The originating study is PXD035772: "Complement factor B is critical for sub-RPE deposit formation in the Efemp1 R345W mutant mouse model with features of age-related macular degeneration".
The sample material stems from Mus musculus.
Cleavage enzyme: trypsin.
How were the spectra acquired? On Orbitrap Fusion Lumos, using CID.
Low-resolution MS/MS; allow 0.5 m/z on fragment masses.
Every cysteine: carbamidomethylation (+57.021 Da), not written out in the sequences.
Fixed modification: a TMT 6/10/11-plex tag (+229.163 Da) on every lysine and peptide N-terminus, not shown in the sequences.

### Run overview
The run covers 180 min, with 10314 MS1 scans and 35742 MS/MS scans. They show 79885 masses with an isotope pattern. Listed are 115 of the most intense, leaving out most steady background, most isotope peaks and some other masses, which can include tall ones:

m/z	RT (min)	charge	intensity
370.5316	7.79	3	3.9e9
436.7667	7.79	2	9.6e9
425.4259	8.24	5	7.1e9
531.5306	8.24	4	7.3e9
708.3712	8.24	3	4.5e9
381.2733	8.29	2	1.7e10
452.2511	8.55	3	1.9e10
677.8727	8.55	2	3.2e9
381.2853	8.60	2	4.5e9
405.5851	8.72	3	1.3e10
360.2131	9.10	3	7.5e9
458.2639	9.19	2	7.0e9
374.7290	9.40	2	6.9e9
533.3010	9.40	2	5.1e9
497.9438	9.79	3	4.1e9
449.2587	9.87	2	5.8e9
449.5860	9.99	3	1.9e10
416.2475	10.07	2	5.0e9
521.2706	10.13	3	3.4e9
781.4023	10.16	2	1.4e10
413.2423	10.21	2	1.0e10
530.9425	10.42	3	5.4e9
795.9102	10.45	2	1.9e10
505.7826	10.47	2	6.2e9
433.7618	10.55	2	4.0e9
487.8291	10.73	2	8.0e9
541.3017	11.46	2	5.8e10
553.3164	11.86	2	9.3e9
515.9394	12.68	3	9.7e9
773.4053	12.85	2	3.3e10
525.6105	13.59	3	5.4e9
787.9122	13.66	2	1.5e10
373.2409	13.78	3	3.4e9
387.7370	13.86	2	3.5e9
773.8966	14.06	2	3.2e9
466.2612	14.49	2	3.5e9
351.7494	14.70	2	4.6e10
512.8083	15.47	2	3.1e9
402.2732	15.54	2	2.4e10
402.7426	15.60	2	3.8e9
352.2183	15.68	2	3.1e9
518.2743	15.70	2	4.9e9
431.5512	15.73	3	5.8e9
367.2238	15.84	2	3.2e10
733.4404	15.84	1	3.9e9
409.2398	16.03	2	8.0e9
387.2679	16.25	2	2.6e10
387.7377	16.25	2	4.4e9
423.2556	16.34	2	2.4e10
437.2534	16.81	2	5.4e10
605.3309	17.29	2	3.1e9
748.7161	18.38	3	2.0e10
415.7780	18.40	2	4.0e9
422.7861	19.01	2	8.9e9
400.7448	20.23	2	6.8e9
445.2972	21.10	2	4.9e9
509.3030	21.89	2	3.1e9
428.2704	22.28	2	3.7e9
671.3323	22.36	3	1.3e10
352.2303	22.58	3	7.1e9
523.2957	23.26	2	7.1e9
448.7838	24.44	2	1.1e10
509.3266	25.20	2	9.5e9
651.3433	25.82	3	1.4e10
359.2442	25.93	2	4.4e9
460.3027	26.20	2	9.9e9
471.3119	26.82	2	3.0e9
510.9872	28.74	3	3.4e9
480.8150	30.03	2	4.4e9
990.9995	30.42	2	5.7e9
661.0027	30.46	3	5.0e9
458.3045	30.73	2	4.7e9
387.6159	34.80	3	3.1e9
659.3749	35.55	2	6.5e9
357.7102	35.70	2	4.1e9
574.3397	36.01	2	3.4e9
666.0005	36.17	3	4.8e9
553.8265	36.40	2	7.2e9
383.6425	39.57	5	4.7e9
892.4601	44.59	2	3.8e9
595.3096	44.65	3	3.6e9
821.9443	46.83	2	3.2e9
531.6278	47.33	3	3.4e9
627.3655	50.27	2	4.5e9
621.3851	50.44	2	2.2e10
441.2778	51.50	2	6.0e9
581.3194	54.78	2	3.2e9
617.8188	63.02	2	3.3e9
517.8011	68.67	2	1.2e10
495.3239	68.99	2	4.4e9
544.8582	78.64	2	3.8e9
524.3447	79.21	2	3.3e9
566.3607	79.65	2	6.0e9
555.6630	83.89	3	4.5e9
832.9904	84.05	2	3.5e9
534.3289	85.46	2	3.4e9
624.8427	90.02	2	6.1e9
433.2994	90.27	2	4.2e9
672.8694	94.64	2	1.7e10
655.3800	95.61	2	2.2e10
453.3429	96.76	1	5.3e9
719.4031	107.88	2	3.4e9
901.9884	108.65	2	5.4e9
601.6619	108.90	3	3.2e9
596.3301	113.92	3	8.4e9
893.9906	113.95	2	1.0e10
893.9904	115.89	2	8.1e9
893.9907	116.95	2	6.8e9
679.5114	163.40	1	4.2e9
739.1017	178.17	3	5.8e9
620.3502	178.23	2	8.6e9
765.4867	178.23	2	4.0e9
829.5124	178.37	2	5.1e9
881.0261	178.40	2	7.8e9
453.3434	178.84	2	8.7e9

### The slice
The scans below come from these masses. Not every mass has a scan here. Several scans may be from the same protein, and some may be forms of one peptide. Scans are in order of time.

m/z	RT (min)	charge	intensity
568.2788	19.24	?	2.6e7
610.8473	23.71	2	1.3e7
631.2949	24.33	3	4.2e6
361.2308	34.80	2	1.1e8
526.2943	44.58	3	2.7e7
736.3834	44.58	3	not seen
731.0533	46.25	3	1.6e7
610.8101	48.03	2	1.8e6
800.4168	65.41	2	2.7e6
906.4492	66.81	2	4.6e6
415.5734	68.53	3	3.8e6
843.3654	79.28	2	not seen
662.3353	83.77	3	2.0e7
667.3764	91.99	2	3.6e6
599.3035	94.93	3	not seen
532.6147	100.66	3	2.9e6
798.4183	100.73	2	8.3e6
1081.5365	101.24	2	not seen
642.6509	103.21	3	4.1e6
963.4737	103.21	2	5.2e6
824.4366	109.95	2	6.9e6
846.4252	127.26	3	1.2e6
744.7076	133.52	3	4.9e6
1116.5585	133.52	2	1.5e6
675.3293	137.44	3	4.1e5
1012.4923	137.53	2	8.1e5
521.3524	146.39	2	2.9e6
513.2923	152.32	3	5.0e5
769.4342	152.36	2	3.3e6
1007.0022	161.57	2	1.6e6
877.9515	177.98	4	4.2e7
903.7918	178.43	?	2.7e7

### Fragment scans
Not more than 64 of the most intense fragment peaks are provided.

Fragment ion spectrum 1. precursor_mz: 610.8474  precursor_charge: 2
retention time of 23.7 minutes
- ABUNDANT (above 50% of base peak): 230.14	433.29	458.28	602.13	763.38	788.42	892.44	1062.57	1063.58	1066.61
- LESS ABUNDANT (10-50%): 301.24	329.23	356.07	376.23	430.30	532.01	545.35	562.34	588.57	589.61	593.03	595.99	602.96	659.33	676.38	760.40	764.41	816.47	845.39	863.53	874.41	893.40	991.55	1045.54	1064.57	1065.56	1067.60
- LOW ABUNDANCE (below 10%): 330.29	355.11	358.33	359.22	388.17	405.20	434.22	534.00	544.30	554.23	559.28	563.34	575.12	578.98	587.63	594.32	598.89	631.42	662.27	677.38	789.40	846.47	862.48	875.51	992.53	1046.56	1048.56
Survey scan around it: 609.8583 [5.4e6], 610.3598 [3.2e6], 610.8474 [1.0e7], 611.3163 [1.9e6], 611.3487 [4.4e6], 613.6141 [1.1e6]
Peak labels: [(301.24, "a1"), (329.23, "b1"), (358.33, "y1-H2O"), (359.22, "y1-NH3"), (376.23, "y1"), (430.30, "a2"), (433.29, "y2"), (434.22, "y2+i"), (458.28, "b2"), (544.30, "y3-H2O"), (545.35, "b3"), (562.34, "y3"), (563.34, "y3+i"), (602.13, "precursor-H2O^2"), (631.42, "a4"), (659.33, "b4"), (676.38, "y4"), (677.38, "y4+i"), (760.40, "a5"), (763.38, "y5"), (764.41, "y5+i"), (788.42, "b5"), (789.40, "b5+i"), (845.39, "b6"), (846.47, "b6+i"), (874.41, "y6-H2O"), (892.44, "y6"), (893.40, "y6+i")]
Leading candidate: VESNEGK
Confidence: 99%
From: Complement component C8 beta chain (C8b, Q8BH35)

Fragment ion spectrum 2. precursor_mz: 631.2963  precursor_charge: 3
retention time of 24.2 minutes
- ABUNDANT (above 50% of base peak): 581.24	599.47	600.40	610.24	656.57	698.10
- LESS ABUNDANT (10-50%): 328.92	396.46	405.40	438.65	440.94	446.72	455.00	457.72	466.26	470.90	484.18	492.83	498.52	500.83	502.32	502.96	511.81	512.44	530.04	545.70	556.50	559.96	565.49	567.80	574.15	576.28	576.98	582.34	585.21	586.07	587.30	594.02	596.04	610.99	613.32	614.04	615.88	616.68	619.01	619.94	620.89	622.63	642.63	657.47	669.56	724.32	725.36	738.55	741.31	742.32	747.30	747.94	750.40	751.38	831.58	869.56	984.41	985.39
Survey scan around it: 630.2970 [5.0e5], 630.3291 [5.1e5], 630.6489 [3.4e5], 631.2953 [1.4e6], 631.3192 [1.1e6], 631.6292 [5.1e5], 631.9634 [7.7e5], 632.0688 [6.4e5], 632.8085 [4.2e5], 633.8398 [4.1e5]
Peak labels: [(405.40, "b6^2"), (455.00, "b7^2"), (466.26, "b2"), (484.18, "y4"), (492.83, "y8^2"), (511.81, "b8^2"), (576.28, "b9^2"), (581.24, "y5"), (582.34, "y5+i"), (656.57, "b10^2"), (741.31, "y6"), (742.32, "y6+i"), (984.41, "y8"), (985.39, "y8+i")]
Leading candidate: VHQGTGVNECPPCAH
Confidence: 99%
From: Collagen alpha-1(XVI) chain (Col16a1, Q8BLX7)

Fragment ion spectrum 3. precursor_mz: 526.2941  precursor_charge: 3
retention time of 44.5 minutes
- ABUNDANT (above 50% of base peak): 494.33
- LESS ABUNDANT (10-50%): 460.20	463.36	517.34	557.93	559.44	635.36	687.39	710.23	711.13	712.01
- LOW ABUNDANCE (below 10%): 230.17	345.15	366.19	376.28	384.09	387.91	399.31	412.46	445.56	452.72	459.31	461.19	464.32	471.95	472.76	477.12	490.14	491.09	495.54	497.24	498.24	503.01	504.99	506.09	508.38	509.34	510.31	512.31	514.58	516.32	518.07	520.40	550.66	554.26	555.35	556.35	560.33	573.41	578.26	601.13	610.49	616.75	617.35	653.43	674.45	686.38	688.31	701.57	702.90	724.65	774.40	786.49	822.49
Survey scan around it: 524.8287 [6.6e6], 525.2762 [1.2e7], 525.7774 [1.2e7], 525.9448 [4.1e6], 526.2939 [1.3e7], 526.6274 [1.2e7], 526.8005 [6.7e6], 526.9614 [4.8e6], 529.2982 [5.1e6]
Peak labels: [(345.15, "b1"), (376.28, "y1"), (460.20, "b2"), (461.19, "b2+i"), (463.36, "y2"), (464.32, "y2+i"), (471.95, "b6^2"), (555.35, "b3-H2O"), (557.93, "b8^2"), (559.44, "y8^2"), (573.41, "b3"), (635.36, "y4"), (687.39, "b4"), (688.31, "b4+i"), (786.49, "b5")]
Leading candidate: DDLNVRGDSK
Confidence: 99%
From: AHNAK nucleoprotein 2 (Ahnak2, A0A7N9VR94)

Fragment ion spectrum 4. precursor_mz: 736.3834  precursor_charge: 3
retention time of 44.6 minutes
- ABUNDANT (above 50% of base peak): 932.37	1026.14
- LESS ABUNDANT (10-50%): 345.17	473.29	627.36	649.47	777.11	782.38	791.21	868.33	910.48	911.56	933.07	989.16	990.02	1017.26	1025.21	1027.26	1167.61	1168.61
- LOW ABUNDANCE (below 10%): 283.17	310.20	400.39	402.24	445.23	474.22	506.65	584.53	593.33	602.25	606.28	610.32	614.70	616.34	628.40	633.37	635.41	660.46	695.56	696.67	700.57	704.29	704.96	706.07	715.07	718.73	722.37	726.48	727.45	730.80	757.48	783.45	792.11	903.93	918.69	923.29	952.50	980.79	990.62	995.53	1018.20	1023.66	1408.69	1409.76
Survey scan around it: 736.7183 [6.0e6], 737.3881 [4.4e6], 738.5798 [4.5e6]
Peak labels: [(345.17, "y3 or b1"), (400.39, "b6^2"), (402.24, "b2"), (445.23, "a3"), (473.29, "y4"), (474.22, "y4+i"), (584.53, "y12^2"), (610.32, "y6-NH3"), (627.36, "y6"), (628.40, "y6+i"), (649.47, "b12^2"), (704.96, "y15^2"), (791.21, "b15^2"), (868.33, "y18^2 or b17^2"), (910.48, "y9"), (932.37, "y20^2 or b18^2"), (952.50, "b8-NH3"), (1017.26, "b20^2"), (1167.61, "y12"), (1168.61, "y12+i"), (1408.69, "y15"), (1409.76, "y15+i")]
Leading candidate: DGAP[Oxidation]GRP[Oxidation]GAP[Oxidation]GSP[Oxidation]GLPGQIGR
Confidence: 70%
From: Collagen alpha-1(XVI) chain (Col16a1, Q8BLX7), if the peptide is right

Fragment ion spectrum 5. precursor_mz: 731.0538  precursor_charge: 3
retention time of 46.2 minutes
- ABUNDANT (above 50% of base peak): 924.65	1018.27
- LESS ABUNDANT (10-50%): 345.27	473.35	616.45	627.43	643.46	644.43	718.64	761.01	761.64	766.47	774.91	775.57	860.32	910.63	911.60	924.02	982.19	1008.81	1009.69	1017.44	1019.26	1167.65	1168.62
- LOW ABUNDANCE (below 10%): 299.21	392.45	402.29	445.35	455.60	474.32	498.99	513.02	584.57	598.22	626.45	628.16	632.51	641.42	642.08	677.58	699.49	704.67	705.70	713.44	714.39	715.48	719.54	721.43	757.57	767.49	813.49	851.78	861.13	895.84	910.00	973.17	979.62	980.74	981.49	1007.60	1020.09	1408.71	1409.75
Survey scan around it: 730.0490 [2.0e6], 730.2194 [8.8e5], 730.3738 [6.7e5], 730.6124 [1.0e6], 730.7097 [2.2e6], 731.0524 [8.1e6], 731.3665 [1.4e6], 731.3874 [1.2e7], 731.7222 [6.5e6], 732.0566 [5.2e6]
Peak labels: [(345.27, "y3 or b1"), (392.45, "b6^2"), (402.29, "b2"), (445.35, "a3"), (473.35, "y4 or b3"), (513.02, "b9^2"), (584.57, "y12^2"), (616.45, "y20^3"), (626.45, "y6-NH3"), (627.43, "b5"), (632.51, "b12-H2O^2"), (641.42, "b12^2"), (643.46, "y6"), (718.64, "b14^2"), (774.91, "b15^2"), (813.49, "y8"), (860.32, "y18^2 or b17^2"), (895.84, "y19^2"), (910.63, "y9"), (911.60, "y9+i"), (924.02, "y20^2 or b18^2"), (979.62, "y10-H2O"), (1007.60, "b9-NH3"), (1167.65, "y12"), (1168.62, "y12+i"), (1408.71, "y15")]
Leading candidate: DGAPGRP[Oxidation]GAP[Oxidation]GSPGLP[Oxidation]GQIGR
Confidence: 70%
From: Collagen alpha-1(XVI) chain (Col16a1, Q8BLX7), if the peptide is right

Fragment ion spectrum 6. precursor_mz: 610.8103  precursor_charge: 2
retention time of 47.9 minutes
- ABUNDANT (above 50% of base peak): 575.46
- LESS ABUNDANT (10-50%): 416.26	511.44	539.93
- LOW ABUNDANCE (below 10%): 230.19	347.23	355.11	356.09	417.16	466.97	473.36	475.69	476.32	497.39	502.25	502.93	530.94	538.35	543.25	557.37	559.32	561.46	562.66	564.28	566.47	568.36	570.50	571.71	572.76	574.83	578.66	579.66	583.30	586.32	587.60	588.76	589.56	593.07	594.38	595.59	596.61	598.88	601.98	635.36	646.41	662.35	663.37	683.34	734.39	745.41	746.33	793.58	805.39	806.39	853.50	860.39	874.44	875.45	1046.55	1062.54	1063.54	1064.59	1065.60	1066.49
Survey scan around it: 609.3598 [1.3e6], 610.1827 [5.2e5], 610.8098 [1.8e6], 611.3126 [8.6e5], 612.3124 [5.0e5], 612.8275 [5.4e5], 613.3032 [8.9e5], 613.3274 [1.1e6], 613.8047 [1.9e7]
Peak labels: [(347.23, "y3"), (476.32, "b2"), (557.37, "b3-H2O"), (575.46, "b3"), (601.98, "precursor-H2O^2"), (662.35, "b4"), (663.37, "b4+i"), (745.41, "y7"), (746.33, "y7+i"), (874.44, "b6"), (875.45, "b6+i"), (1046.55, "b8")]
Leading candidate: MDVSPDATR
Confidence: 98%
From: von Willebrand factor (Vwf, Q8CIZ8)

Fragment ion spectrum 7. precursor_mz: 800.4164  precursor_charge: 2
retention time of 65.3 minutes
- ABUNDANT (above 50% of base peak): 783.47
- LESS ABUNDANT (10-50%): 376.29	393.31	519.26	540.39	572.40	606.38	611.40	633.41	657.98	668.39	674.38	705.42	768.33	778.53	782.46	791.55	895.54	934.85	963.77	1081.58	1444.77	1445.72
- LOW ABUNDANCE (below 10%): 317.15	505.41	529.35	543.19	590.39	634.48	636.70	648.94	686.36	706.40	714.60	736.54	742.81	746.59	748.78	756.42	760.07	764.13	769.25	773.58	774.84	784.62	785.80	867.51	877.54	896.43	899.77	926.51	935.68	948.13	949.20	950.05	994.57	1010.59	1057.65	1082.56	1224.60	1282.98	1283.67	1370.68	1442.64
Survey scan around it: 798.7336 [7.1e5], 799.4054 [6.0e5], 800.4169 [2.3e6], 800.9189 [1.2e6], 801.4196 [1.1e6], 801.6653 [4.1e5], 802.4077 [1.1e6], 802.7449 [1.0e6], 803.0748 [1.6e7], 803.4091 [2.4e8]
Peak labels: [(317.15, "b1"), (376.29, "y1 or a2"), (505.41, "y2"), (519.26, "b3"), (572.40, "b4-H2O"), (590.39, "b4"), (606.38, "y3"), (633.41, "y9-H2O^2"), (705.42, "y4"), (706.40, "y4+i"), (791.55, "precursor-H2O^2"), (867.51, "a6"), (895.54, "y5"), (896.43, "y5+i"), (994.57, "b7"), (1010.59, "y6"), (1081.58, "y7"), (1082.56, "y7+i"), (1224.60, "b9"), (1283.67, "y9")]
Leading candidate: SSDADW[Trp->Kynurenin]VTEK
Confidence: 85%
From: Complement C2 (Gm20547, B8JJN0)

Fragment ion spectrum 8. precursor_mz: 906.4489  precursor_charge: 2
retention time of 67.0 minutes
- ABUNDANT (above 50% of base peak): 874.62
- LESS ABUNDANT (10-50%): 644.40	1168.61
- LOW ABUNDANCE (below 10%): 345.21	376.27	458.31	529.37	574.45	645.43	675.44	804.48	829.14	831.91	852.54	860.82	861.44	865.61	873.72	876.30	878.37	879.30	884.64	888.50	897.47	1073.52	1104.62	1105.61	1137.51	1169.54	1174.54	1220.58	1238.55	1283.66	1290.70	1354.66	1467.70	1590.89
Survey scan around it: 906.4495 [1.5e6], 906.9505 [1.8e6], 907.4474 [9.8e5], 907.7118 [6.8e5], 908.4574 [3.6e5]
Peak labels: [(345.21, "b1"), (376.27, "y1"), (458.31, "b2"), (529.37, "b3"), (574.45, "y3"), (644.40, "b4"), (645.43, "b4+i"), (675.44, "y4"), (804.48, "y5"), (861.44, "b6"), (897.47, "precursor-H2O^2"), (1137.51, "b8"), (1168.61, "y8"), (1169.54, "y8+i"), (1220.58, "b9-H2O"), (1238.55, "b9")]
Leading candidate: DIADGCM[Oxidation]ETPTK
Confidence: 99%
From: AHNAK nucleoprotein 2 (Ahnak2, A0A7N9VR94)

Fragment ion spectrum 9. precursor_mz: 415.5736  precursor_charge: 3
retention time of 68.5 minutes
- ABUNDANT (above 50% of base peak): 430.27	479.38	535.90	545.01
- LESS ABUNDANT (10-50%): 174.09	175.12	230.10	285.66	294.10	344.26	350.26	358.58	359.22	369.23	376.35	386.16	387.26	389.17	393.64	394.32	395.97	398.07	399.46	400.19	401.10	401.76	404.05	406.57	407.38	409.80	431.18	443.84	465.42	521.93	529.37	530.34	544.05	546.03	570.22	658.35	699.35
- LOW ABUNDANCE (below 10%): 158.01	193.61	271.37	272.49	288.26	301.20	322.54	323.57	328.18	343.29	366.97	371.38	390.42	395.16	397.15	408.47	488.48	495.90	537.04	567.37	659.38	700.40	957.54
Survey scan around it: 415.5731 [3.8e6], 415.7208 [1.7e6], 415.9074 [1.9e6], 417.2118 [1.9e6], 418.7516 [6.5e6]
Peak labels: [(158.01, "y1-NH3"), (288.26, "y2"), (358.58, "b4^2"), (359.22, "b1"), (394.32, "y6^2"), (409.80, "precursor-H2O^3"), (430.27, "a2"), (443.84, "y7^2"), (479.38, "b6^2"), (529.37, "y4"), (530.34, "y4+i"), (535.90, "b7^2"), (658.35, "y5"), (659.38, "y5+i"), (957.54, "b6")]
Leading candidate: EVEEQLIR
Confidence: 99%
From: Chondroitin sulfate proteoglycan 4 (Cspg4, Q8VHY0)

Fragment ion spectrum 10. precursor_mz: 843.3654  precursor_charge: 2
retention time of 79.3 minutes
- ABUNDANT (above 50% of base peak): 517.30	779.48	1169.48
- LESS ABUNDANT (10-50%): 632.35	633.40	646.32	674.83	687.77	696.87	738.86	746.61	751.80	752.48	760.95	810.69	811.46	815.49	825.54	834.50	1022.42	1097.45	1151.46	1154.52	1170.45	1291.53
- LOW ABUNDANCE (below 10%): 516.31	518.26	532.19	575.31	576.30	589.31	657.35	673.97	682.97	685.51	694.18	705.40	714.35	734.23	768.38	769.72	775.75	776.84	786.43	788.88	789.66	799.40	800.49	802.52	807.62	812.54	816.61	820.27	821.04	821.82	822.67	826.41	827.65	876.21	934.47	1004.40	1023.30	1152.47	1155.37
Peak labels: [(517.30, "b3"), (518.26, "b3+i"), (532.19, "y4"), (589.31, "y5"), (646.32, "b9^2"), (696.87, "b10^2"), (752.48, "y6"), (760.95, "b11^2"), (834.50, "precursor-H2O^2"), (934.47, "b6"), (1097.45, "b7"), (1151.46, "y9-H2O"), (1154.52, "b8"), (1155.37, "b8+i"), (1169.48, "y9"), (1170.45, "y9+i"), (1291.53, "b9")]
Leading candidate: TADPCCYGHTQF
Confidence: 99%
From: Large ribosomal subunit protein mL65 (Mrps30, Q9D0G0)

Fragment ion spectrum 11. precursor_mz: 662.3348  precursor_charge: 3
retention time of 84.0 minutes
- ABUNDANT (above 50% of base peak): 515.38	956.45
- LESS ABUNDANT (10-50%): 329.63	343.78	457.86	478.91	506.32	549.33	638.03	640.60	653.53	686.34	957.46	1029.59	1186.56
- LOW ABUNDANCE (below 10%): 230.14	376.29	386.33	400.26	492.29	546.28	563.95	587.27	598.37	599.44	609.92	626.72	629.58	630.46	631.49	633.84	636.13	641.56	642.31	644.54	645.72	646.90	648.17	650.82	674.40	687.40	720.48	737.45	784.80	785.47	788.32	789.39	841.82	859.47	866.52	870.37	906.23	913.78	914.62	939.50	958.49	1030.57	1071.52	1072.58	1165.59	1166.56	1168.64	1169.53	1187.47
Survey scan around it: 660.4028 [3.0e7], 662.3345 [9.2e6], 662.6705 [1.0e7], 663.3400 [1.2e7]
Peak labels: [(343.78, "b4^2"), (400.26, "y3-NH3 or b5^2"), (457.86, "b6^2"), (478.91, "y8^2"), (492.29, "b2"), (506.32, "b7-H2O^2"), (515.38, "b7^2"), (546.28, "y4"), (549.33, "b3"), (563.95, "b8^2"), (599.44, "b9^2"), (674.40, "y5"), (686.34, "b4"), (687.40, "b4+i"), (720.48, "b11^2"), (788.32, "y6"), (859.47, "y7"), (914.62, "b6"), (939.50, "y8-NH3"), (956.45, "y8"), (957.46, "y8+i"), (1029.59, "b7"), (1030.57, "b7+i"), (1071.52, "y9"), (1072.58, "y9+i"), (1186.56, "y10"), (1187.47, "y10+i")]
Leading candidate: VYGHLDDPANQEIER
Confidence: 99%
From: Aconitate hydratase, mitochondrial (Aco2, Q99KI0)

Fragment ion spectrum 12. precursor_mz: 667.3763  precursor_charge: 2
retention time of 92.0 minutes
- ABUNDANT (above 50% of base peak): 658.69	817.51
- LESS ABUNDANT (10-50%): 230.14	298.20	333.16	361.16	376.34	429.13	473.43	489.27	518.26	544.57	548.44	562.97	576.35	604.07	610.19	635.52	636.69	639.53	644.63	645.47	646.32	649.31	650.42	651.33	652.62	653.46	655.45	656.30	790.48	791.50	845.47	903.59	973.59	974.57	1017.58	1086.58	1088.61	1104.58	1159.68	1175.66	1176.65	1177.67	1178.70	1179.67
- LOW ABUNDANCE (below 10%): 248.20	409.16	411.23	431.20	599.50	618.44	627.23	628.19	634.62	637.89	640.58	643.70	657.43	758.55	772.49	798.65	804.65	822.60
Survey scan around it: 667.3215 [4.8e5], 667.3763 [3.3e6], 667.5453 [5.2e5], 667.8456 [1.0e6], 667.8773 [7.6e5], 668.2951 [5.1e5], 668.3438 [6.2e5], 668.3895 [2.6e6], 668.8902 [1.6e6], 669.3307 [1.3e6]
Peak labels: [(333.16, "a1"), (361.16, "b1"), (431.20, "y4"), (489.27, "b2"), (576.35, "b3"), (649.31, "a4"), (657.43, "y6"), (658.69, "precursor-H2O^2"), (758.55, "y7"), (772.49, "b5-H2O"), (790.48, "b5"), (791.50, "b5+i"), (845.47, "y8"), (903.59, "b6"), (973.59, "y9"), (974.57, "y9+i"), (1017.58, "b7"), (1088.61, "b8"), (1159.68, "b9")]
Leading candidate: MQSTLINAAR
Confidence: 99%
From: DNA mismatch repair protein Msh2 (Msh2, P43247)

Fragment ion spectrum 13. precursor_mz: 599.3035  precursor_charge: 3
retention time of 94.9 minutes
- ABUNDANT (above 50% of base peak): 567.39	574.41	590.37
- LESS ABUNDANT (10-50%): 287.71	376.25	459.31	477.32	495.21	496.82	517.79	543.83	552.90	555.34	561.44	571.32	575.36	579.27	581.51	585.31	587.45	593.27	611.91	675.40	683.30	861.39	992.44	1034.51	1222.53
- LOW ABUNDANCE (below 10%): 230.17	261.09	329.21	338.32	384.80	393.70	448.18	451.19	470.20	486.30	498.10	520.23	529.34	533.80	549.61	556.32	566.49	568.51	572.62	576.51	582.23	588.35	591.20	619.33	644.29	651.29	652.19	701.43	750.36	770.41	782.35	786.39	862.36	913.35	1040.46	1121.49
Relative to scan 8, this peptide measures about 15.99 Da lighter. The peaks in common include scan 8's b3, b4, b6, y1, y3 and y4. Shifted by that mass: scan 8's b8 to 1121.49, b9 to 1222.53.
Peak labels: [(287.71, "y3^2"), (338.32, "y4^2"), (376.25, "y1"), (459.31, "y2-H2O or y6-H2O^2"), (477.32, "y2"), (496.82, "b7^2"), (529.34, "b3"), (561.44, "b8^2"), (574.41, "y3"), (575.36, "y3+i"), (593.27, "precursor-H2O^3"), (611.91, "b9^2"), (644.29, "b4"), (651.29, "b10-H2O^2"), (675.40, "y4"), (683.30, "b5-H2O"), (701.43, "b5"), (786.39, "y5-H2O"), (861.39, "b6"), (862.36, "b6+i"), (992.44, "b7"), (1121.49, "b8"), (1222.53, "b9")]
Leading candidate: DIADGCMETPTK
Confidence: 99%
From: AHNAK nucleoprotein 2 (Ahnak2, A0A7N9VR94)

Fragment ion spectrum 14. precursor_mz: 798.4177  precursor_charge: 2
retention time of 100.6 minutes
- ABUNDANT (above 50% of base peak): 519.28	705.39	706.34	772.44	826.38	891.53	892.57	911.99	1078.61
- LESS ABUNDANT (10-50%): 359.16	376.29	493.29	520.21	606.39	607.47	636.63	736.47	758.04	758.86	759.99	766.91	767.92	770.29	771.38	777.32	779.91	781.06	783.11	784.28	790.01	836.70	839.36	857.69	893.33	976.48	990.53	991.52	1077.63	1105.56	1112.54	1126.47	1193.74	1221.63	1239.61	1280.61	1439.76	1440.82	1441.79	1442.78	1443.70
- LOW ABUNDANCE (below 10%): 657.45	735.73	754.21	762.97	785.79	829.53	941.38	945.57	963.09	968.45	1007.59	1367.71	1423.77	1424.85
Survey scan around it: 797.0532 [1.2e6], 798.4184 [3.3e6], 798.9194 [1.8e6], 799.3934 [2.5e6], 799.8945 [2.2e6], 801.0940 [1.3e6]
Compared with scan 7, the neutral mass is about 4.00 Da lighter. Shared peaks include scan 7's b3 and y3. Moved by the same mass: scan 7's b7 to 990.53, y5 to 891.53, y7 to 1077.63.
Peak labels: [(376.29, "y1 or a2"), (519.28, "b3"), (606.39, "y3"), (705.39, "b5 or y4"), (891.53, "y5"), (990.53, "b7"), (1077.63, "y7")]
Leading candidate: SSDADWVTEK
Confidence: 95%
From: Complement C2 (Gm20547, B8JJN0)

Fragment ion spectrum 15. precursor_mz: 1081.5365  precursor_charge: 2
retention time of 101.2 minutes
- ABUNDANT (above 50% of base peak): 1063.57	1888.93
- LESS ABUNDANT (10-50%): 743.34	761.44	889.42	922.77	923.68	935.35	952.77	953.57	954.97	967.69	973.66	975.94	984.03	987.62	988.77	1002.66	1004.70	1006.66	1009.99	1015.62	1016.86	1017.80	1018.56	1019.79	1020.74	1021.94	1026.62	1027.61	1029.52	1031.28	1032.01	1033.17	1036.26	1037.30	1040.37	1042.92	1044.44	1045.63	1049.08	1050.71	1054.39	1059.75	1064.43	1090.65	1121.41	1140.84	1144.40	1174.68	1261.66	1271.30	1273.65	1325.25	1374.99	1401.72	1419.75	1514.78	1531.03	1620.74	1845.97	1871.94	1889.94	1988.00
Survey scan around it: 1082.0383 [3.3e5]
Peak labels: [(743.34, "b5"), (761.44, "y6"), (889.42, "y7"), (923.68, "y17^2"), (1018.56, "y8"), (1027.61, "b9-H2O"), (1045.63, "b9"), (1174.68, "y10"), (1261.66, "y11"), (1273.65, "b11"), (1401.72, "b12"), (1419.75, "y13"), (1514.78, "b13"), (1620.74, "y15"), (1845.97, "y17"), (1871.94, "b16-NH3"), (1888.93, "b16"), (1889.94, "b16+i"), (1988.00, "b17")]
Leading candidate: SPQSNGTSGVEQICVDVR
Confidence: 99%
From: Neuronal membrane glycoprotein M6-b (Gpm6b, P35803)

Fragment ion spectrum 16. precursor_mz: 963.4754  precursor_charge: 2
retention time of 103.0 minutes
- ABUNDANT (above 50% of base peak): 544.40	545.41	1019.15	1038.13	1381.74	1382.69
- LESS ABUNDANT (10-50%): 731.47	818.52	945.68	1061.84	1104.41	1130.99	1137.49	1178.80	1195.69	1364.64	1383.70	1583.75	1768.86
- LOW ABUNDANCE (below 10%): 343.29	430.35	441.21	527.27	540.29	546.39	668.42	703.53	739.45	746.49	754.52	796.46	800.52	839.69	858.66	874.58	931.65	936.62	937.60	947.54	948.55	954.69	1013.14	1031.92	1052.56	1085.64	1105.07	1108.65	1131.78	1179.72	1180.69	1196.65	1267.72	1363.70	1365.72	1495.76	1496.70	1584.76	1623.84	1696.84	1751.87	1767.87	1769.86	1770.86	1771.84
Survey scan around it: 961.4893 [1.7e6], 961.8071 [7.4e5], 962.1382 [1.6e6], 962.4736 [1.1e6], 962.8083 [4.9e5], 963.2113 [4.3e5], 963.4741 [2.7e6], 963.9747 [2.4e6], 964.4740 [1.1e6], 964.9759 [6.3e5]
Peak labels: [(343.29, "b1"), (430.35, "b2"), (544.40, "y5"), (545.41, "b3"), (546.39, "b3+i"), (703.53, "a5"), (731.47, "b5"), (746.49, "y7"), (800.52, "b6-H2O"), (818.52, "b6"), (874.58, "y8"), (937.60, "a7"), (947.54, "b7-H2O"), (954.69, "precursor-H2O^2"), (1052.56, "b8"), (1108.65, "y10"), (1180.69, "b9"), (1195.69, "y11"), (1196.65, "y11+i"), (1267.72, "b10"), (1363.70, "y13-H2O"), (1364.64, "y13-NH3 or b11-H2O"), (1381.74, "y13"), (1495.76, "b12"), (1496.70, "y14"), (1583.75, "y15"), (1584.76, "y15+i"), (1623.84, "b13"), (1751.87, "b15")]
Leading candidate: LSDGESFSQSDLQAGR
Confidence: 99%
From: Chondroitin sulfate proteoglycan 4 (Cspg4, Q8VHY0)

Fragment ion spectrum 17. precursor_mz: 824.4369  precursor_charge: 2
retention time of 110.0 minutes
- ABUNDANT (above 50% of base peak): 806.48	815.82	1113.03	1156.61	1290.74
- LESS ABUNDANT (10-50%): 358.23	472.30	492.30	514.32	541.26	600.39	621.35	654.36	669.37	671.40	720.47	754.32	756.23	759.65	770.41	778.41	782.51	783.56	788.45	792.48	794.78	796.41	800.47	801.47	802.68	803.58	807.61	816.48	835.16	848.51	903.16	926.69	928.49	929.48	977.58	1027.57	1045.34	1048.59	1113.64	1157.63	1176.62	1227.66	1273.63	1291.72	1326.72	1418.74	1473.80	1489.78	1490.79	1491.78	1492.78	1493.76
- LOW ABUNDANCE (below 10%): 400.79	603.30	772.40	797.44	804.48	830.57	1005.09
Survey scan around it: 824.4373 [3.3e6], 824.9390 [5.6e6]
Peak labels: [(358.23, "b1"), (472.30, "b2"), (492.30, "y4"), (600.39, "b3"), (603.30, "y5-H2O"), (621.35, "y5"), (654.36, "b4-NH3"), (671.40, "b4"), (720.47, "y6"), (772.40, "a5"), (782.51, "b5-H2O"), (783.56, "b5-H2O+i"), (800.47, "b5"), (801.47, "b5+i"), (815.82, "precursor-H2O^2"), (848.51, "y7"), (928.49, "b6"), (929.48, "b6+i"), (977.58, "y8"), (1027.57, "b7"), (1048.59, "y9"), (1156.61, "b8"), (1157.63, "b8+i"), (1176.62, "y10"), (1227.66, "b9"), (1273.63, "y11-NH3"), (1290.74, "y11"), (1291.72, "y11+i"), (1326.72, "b10"), (1473.80, "b11")]
Leading candidate: QNQAEQVEAVFR
Confidence: 99%
From: Large ribosomal subunit protein mL65 (Mrps30, Q9D0G0)

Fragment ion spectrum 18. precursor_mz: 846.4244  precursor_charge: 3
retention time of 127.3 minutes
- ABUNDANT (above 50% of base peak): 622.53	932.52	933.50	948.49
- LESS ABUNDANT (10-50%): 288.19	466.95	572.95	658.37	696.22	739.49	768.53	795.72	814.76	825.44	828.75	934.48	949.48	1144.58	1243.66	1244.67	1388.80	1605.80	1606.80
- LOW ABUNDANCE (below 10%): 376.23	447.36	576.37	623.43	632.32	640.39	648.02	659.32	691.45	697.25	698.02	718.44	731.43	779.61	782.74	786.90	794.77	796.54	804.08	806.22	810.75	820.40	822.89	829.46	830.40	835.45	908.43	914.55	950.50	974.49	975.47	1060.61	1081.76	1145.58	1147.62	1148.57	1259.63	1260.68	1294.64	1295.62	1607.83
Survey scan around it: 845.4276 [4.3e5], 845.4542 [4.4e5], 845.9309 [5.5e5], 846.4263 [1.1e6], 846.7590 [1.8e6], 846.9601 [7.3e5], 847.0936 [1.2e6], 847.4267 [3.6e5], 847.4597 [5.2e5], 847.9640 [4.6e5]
Peak labels: [(376.23, "y1"), (447.36, "y2"), (466.95, "y7^2"), (572.95, "b9^2"), (576.37, "y3"), (622.53, "b10^2"), (632.32, "b4"), (648.02, "y10^2"), (691.45, "y4"), (696.22, "b11^2"), (739.49, "b12^2"), (795.72, "y13^2"), (820.40, "b6"), (835.45, "y6"), (914.55, "y7-H2O"), (932.52, "y7"), (933.50, "y7+i"), (948.49, "b7"), (949.48, "b7+i"), (1060.61, "y8"), (1144.58, "b9"), (1145.58, "b9+i"), (1147.62, "y9"), (1243.66, "b10"), (1244.67, "b10+i"), (1294.64, "y10"), (1295.62, "y10+i"), (1605.80, "b13")]
Leading candidate: EASDMGQPVVFSQPGSDEAK
Confidence: 99%
From: Iron-sulfur cluster transfer protein NUBPL (Nubpl, Q9CWD8)

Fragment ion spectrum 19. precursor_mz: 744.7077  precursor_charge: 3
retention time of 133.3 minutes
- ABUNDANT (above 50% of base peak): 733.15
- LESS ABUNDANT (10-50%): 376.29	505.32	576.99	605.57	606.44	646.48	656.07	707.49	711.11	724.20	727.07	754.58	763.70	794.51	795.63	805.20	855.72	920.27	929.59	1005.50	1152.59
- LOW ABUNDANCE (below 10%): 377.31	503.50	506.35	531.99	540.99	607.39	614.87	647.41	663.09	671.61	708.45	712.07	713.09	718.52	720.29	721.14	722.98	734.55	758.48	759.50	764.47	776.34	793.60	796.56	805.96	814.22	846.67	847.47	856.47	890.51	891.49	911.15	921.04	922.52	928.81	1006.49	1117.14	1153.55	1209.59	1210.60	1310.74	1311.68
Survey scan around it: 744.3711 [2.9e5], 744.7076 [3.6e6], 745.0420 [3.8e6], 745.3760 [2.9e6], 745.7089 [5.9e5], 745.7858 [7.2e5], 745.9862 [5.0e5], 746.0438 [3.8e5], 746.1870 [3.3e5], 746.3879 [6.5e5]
Peak labels: [(376.29, "y1"), (377.31, "y1+i"), (505.32, "y2"), (506.35, "y2+i"), (540.99, "y8^2"), (576.99, "b8^2"), (605.57, "b9^2 or y9-H2O^2"), (606.44, "y3"), (607.39, "y3+i"), (646.48, "b4"), (647.41, "b4+i"), (656.07, "b10^2"), (707.49, "y4"), (708.45, "y4+i"), (711.11, "b11-H2O^2"), (754.58, "b12-H2O^2"), (763.70, "b12^2"), (794.51, "y5"), (795.63, "y5+i"), (805.20, "b13-H2O^2"), (855.72, "b14-H2O^2"), (890.51, "b6"), (891.49, "b6+i"), (922.52, "y6"), (1005.50, "b7"), (1006.49, "b7+i"), (1152.59, "b8"), (1153.55, "b8+i"), (1209.59, "b9"), (1310.74, "b10"), (1311.68, "b10+i")]
Leading candidate: ASEEPFDFGTQSTTEK
Confidence: 99%
From: Atypical kinase COQ8A, mitochondrial (Coq8a, Q60936)

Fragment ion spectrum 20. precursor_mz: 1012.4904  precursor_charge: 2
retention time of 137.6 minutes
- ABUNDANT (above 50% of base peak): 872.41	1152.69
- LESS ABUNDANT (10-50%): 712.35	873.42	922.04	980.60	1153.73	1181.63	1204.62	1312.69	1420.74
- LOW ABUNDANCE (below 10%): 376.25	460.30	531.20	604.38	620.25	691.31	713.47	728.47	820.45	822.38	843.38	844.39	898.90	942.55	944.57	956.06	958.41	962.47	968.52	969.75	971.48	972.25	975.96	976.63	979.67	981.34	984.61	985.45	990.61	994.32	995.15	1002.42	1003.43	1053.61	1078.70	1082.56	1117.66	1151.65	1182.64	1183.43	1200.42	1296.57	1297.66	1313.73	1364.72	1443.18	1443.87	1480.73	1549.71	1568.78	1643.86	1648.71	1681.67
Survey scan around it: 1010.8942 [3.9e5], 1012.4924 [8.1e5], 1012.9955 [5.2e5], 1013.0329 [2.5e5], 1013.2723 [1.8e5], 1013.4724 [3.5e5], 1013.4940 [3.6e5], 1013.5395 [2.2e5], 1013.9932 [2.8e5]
Peak labels: [(712.35, "y6"), (713.47, "y6+i"), (728.47, "b4"), (843.38, "b5"), (844.39, "b5+i"), (872.41, "y7"), (873.42, "y7+i"), (971.48, "y8"), (1053.61, "b7"), (1152.69, "b8"), (1153.73, "b8+i"), (1181.63, "y10"), (1182.64, "y10+i"), (1296.57, "y11"), (1297.66, "y11+i"), (1312.69, "b9"), (1313.73, "b9+i"), (1480.73, "b11"), (1643.86, "b12")]
Leading candidate: NQQQDPLVCPAYQAY
Confidence: 99%
From: Keratin, type I cuticular Ha3-II (Krt33b, Q61897) (or a close relative)

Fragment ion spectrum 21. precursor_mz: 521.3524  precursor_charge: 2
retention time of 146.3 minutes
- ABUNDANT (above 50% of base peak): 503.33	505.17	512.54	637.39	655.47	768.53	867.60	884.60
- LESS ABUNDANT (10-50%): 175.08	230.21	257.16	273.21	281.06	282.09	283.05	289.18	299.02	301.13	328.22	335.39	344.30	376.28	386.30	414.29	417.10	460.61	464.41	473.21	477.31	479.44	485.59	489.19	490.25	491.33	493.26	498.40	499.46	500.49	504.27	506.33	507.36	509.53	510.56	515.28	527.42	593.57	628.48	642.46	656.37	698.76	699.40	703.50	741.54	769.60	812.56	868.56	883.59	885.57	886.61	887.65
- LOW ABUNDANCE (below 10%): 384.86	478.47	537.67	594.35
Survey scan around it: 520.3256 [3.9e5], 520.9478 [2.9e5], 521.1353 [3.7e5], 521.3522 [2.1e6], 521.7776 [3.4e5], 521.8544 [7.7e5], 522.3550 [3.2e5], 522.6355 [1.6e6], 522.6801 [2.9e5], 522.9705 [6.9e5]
Peak labels: [(175.08, "y1"), (257.16, "y2-NH3"), (273.21, "a1"), (301.13, "b1"), (386.30, "a2"), (414.29, "b2"), (499.46, "a3"), (512.54, "precursor-H2O^2"), (515.28, "y4"), (527.42, "b3"), (628.48, "y5"), (637.39, "b4-H2O"), (655.47, "b4"), (656.37, "b4+i"), (741.54, "y6"), (768.53, "b5"), (769.60, "b5+i"), (867.60, "b6"), (868.56, "b6+i")]
Leading candidate: AILQLVR
Confidence: 50%
Lower-ranked matches: ALLQLVR [50%]
Leucine and isoleucine cannot be told apart here.
From: Steroid hormone receptor ERR1 (Esrra, O08580) (or a close relative)

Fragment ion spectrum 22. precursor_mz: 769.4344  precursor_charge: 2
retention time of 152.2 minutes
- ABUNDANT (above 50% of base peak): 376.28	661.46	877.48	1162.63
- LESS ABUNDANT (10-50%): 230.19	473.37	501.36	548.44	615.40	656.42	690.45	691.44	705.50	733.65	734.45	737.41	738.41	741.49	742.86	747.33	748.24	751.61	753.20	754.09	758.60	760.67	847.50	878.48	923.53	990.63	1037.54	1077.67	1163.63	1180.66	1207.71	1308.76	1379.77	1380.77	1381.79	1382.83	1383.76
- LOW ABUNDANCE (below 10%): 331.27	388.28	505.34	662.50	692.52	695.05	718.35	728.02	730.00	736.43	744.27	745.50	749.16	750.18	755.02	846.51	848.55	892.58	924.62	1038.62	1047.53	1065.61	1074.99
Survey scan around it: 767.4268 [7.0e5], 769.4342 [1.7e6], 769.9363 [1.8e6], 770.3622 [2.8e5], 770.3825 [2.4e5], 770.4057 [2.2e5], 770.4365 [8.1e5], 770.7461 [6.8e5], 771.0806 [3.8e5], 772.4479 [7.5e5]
Peak labels: [(331.27, "b1"), (376.28, "y1"), (388.28, "b2"), (473.37, "a3 or y2-H2O"), (501.36, "b3"), (548.44, "y3"), (615.40, "b4"), (661.46, "y4"), (662.50, "y4+i"), (734.45, "a5"), (745.50, "b5-NH3"), (760.67, "precursor-H2O^2"), (877.48, "b6"), (878.48, "b6+i"), (923.53, "y6"), (924.62, "y6+i"), (990.63, "b7"), (1037.54, "y7"), (1038.62, "y7+i"), (1047.53, "b8"), (1162.63, "b9"), (1163.63, "b9+i"), (1207.71, "y9")]
Leading candidate: TGLNFDLGDK
Confidence: 99%
From: Complement C2 (Gm20547, B8JJN0)

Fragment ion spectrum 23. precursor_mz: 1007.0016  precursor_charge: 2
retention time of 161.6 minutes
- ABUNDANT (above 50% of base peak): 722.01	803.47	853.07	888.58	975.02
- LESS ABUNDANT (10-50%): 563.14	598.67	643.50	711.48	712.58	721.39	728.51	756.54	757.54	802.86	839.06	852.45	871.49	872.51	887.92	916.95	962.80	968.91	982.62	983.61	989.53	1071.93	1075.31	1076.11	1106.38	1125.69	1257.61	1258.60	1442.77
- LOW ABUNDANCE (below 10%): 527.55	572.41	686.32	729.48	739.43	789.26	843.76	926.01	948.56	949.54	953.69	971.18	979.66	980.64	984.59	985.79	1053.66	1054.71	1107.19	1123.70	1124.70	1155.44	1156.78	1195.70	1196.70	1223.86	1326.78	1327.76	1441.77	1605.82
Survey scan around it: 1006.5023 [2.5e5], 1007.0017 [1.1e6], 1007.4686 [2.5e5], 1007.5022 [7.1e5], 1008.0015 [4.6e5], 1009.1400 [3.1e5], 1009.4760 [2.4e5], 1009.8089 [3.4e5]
Peak labels: [(527.55, "b8^2"), (563.14, "b9^2"), (572.41, "b3 or y5"), (598.67, "b10^2"), (643.50, "b4"), (721.39, "b12^2"), (728.51, "a5"), (739.43, "b5-NH3"), (756.54, "b5"), (757.54, "b5+i"), (852.45, "b14^2"), (871.49, "y8-H2O"), (872.51, "y8-H2O+i"), (916.95, "b16^2"), (982.62, "b7"), (1053.66, "b8"), (1124.70, "b9"), (1195.70, "b10"), (1257.61, "y12"), (1326.78, "b11"), (1441.77, "y14 or b12")]
Leading candidate: RGEAIPEAAAMDYVAGY
Confidence: 98%
From: Oxaloacetate tautomerase FAHD1, mitochondrial (Fahd1, Q8R0F8)

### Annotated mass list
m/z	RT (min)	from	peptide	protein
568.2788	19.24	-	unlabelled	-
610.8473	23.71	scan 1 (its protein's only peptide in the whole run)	VESNEGK	C8b (rests on one peptide)
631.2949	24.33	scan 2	VHQGTGVNECPPCAH	Col16a1
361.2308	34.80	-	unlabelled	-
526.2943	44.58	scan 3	DDLNVRGDSK	Ahnak2
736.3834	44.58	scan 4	DGAP[Oxidation]GRP[Oxidation]GAP[Oxidation]GSP[Oxidation]GLPGQIGR (uncertain)	Col16a1, if the peptide is right
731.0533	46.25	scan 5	DGAPGRP[Oxidation]GAP[Oxidation]GSPGLP[Oxidation]GQIGR (uncertain)	Col16a1, if the peptide is right
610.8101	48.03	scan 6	MDVSPDATR	Vwf
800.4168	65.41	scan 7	SSDADW[Trp->Kynurenin]VTEK	Complement C2 (B8JJN0)
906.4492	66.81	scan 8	DIADGCM[Oxidation]ETPTK	Ahnak2
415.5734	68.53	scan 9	EVEEQLIR	Cspg4
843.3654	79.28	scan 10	TADPCCYGHTQF	Mrps30
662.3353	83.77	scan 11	VYGHLDDPANQEIER	Aco2
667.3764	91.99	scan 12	MQSTLINAAR	Msh2
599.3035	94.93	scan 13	DIADGCMETPTK	Ahnak2
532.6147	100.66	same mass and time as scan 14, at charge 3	SSDADWVTEK	Complement C2 (B8JJN0)
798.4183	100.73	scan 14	SSDADWVTEK	Complement C2 (B8JJN0)
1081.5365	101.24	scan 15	SPQSNGTSGVEQICVDVR	Gpm6b
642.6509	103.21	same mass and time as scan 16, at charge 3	LSDGESFSQSDLQAGR	Cspg4
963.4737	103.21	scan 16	LSDGESFSQSDLQAGR	Cspg4
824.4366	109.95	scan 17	QNQAEQVEAVFR	Mrps30
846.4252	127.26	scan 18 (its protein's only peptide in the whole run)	EASDMGQPVVFSQPGSDEAK	Nubpl (rests on one peptide)
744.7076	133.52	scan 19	ASEEPFDFGTQSTTEK	Coq8a
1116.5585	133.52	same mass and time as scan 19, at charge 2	ASEEPFDFGTQSTTEK	Coq8a
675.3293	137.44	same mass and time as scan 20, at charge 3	NQQQDPLVCPAYQAY	Krt33b (or a close relative)
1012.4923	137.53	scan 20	NQQQDPLVCPAYQAY	Krt33b (or a close relative)
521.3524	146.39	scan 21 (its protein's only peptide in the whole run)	AILQLVR (I or L uncertain)	Esrra (or a close relative) (rests on one peptide)
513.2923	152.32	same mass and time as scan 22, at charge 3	TGLNFDLGDK	Complement C2 (B8JJN0)
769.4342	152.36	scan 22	TGLNFDLGDK	Complement C2 (B8JJN0)
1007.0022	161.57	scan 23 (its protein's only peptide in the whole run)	RGEAIPEAAAMDYVAGY	Fahd1 (rests on one peptide)
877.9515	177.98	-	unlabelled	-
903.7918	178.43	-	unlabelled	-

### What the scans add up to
- Scans 3, 8 and 13: 2 peptides of AHNAK nucleoprotein 2 (Ahnak2, A0A7N9VR94). These scans cover residues 213-224 and 2851-2860 of its 3501 residues.
- Scans 7, 14 and 22: 2 peptides of Complement C2 (Gm20547, B8JJN0). These scans cover residues 106-115 and 841-850 of its 1276 residues.
- Scans 9 and 16: 2 peptides of Chondroitin sulfate proteoglycan 4 (Cspg4, Q8VHY0). These scans cover residues 846-861 and 1429-1436 of its 2327 residues.
- Scans 10 and 17: 2 peptides of Large ribosomal subunit protein mL65 (Mrps30, Q9D0G0). These scans cover residues 282-293 and 308-319 of its 442 residues.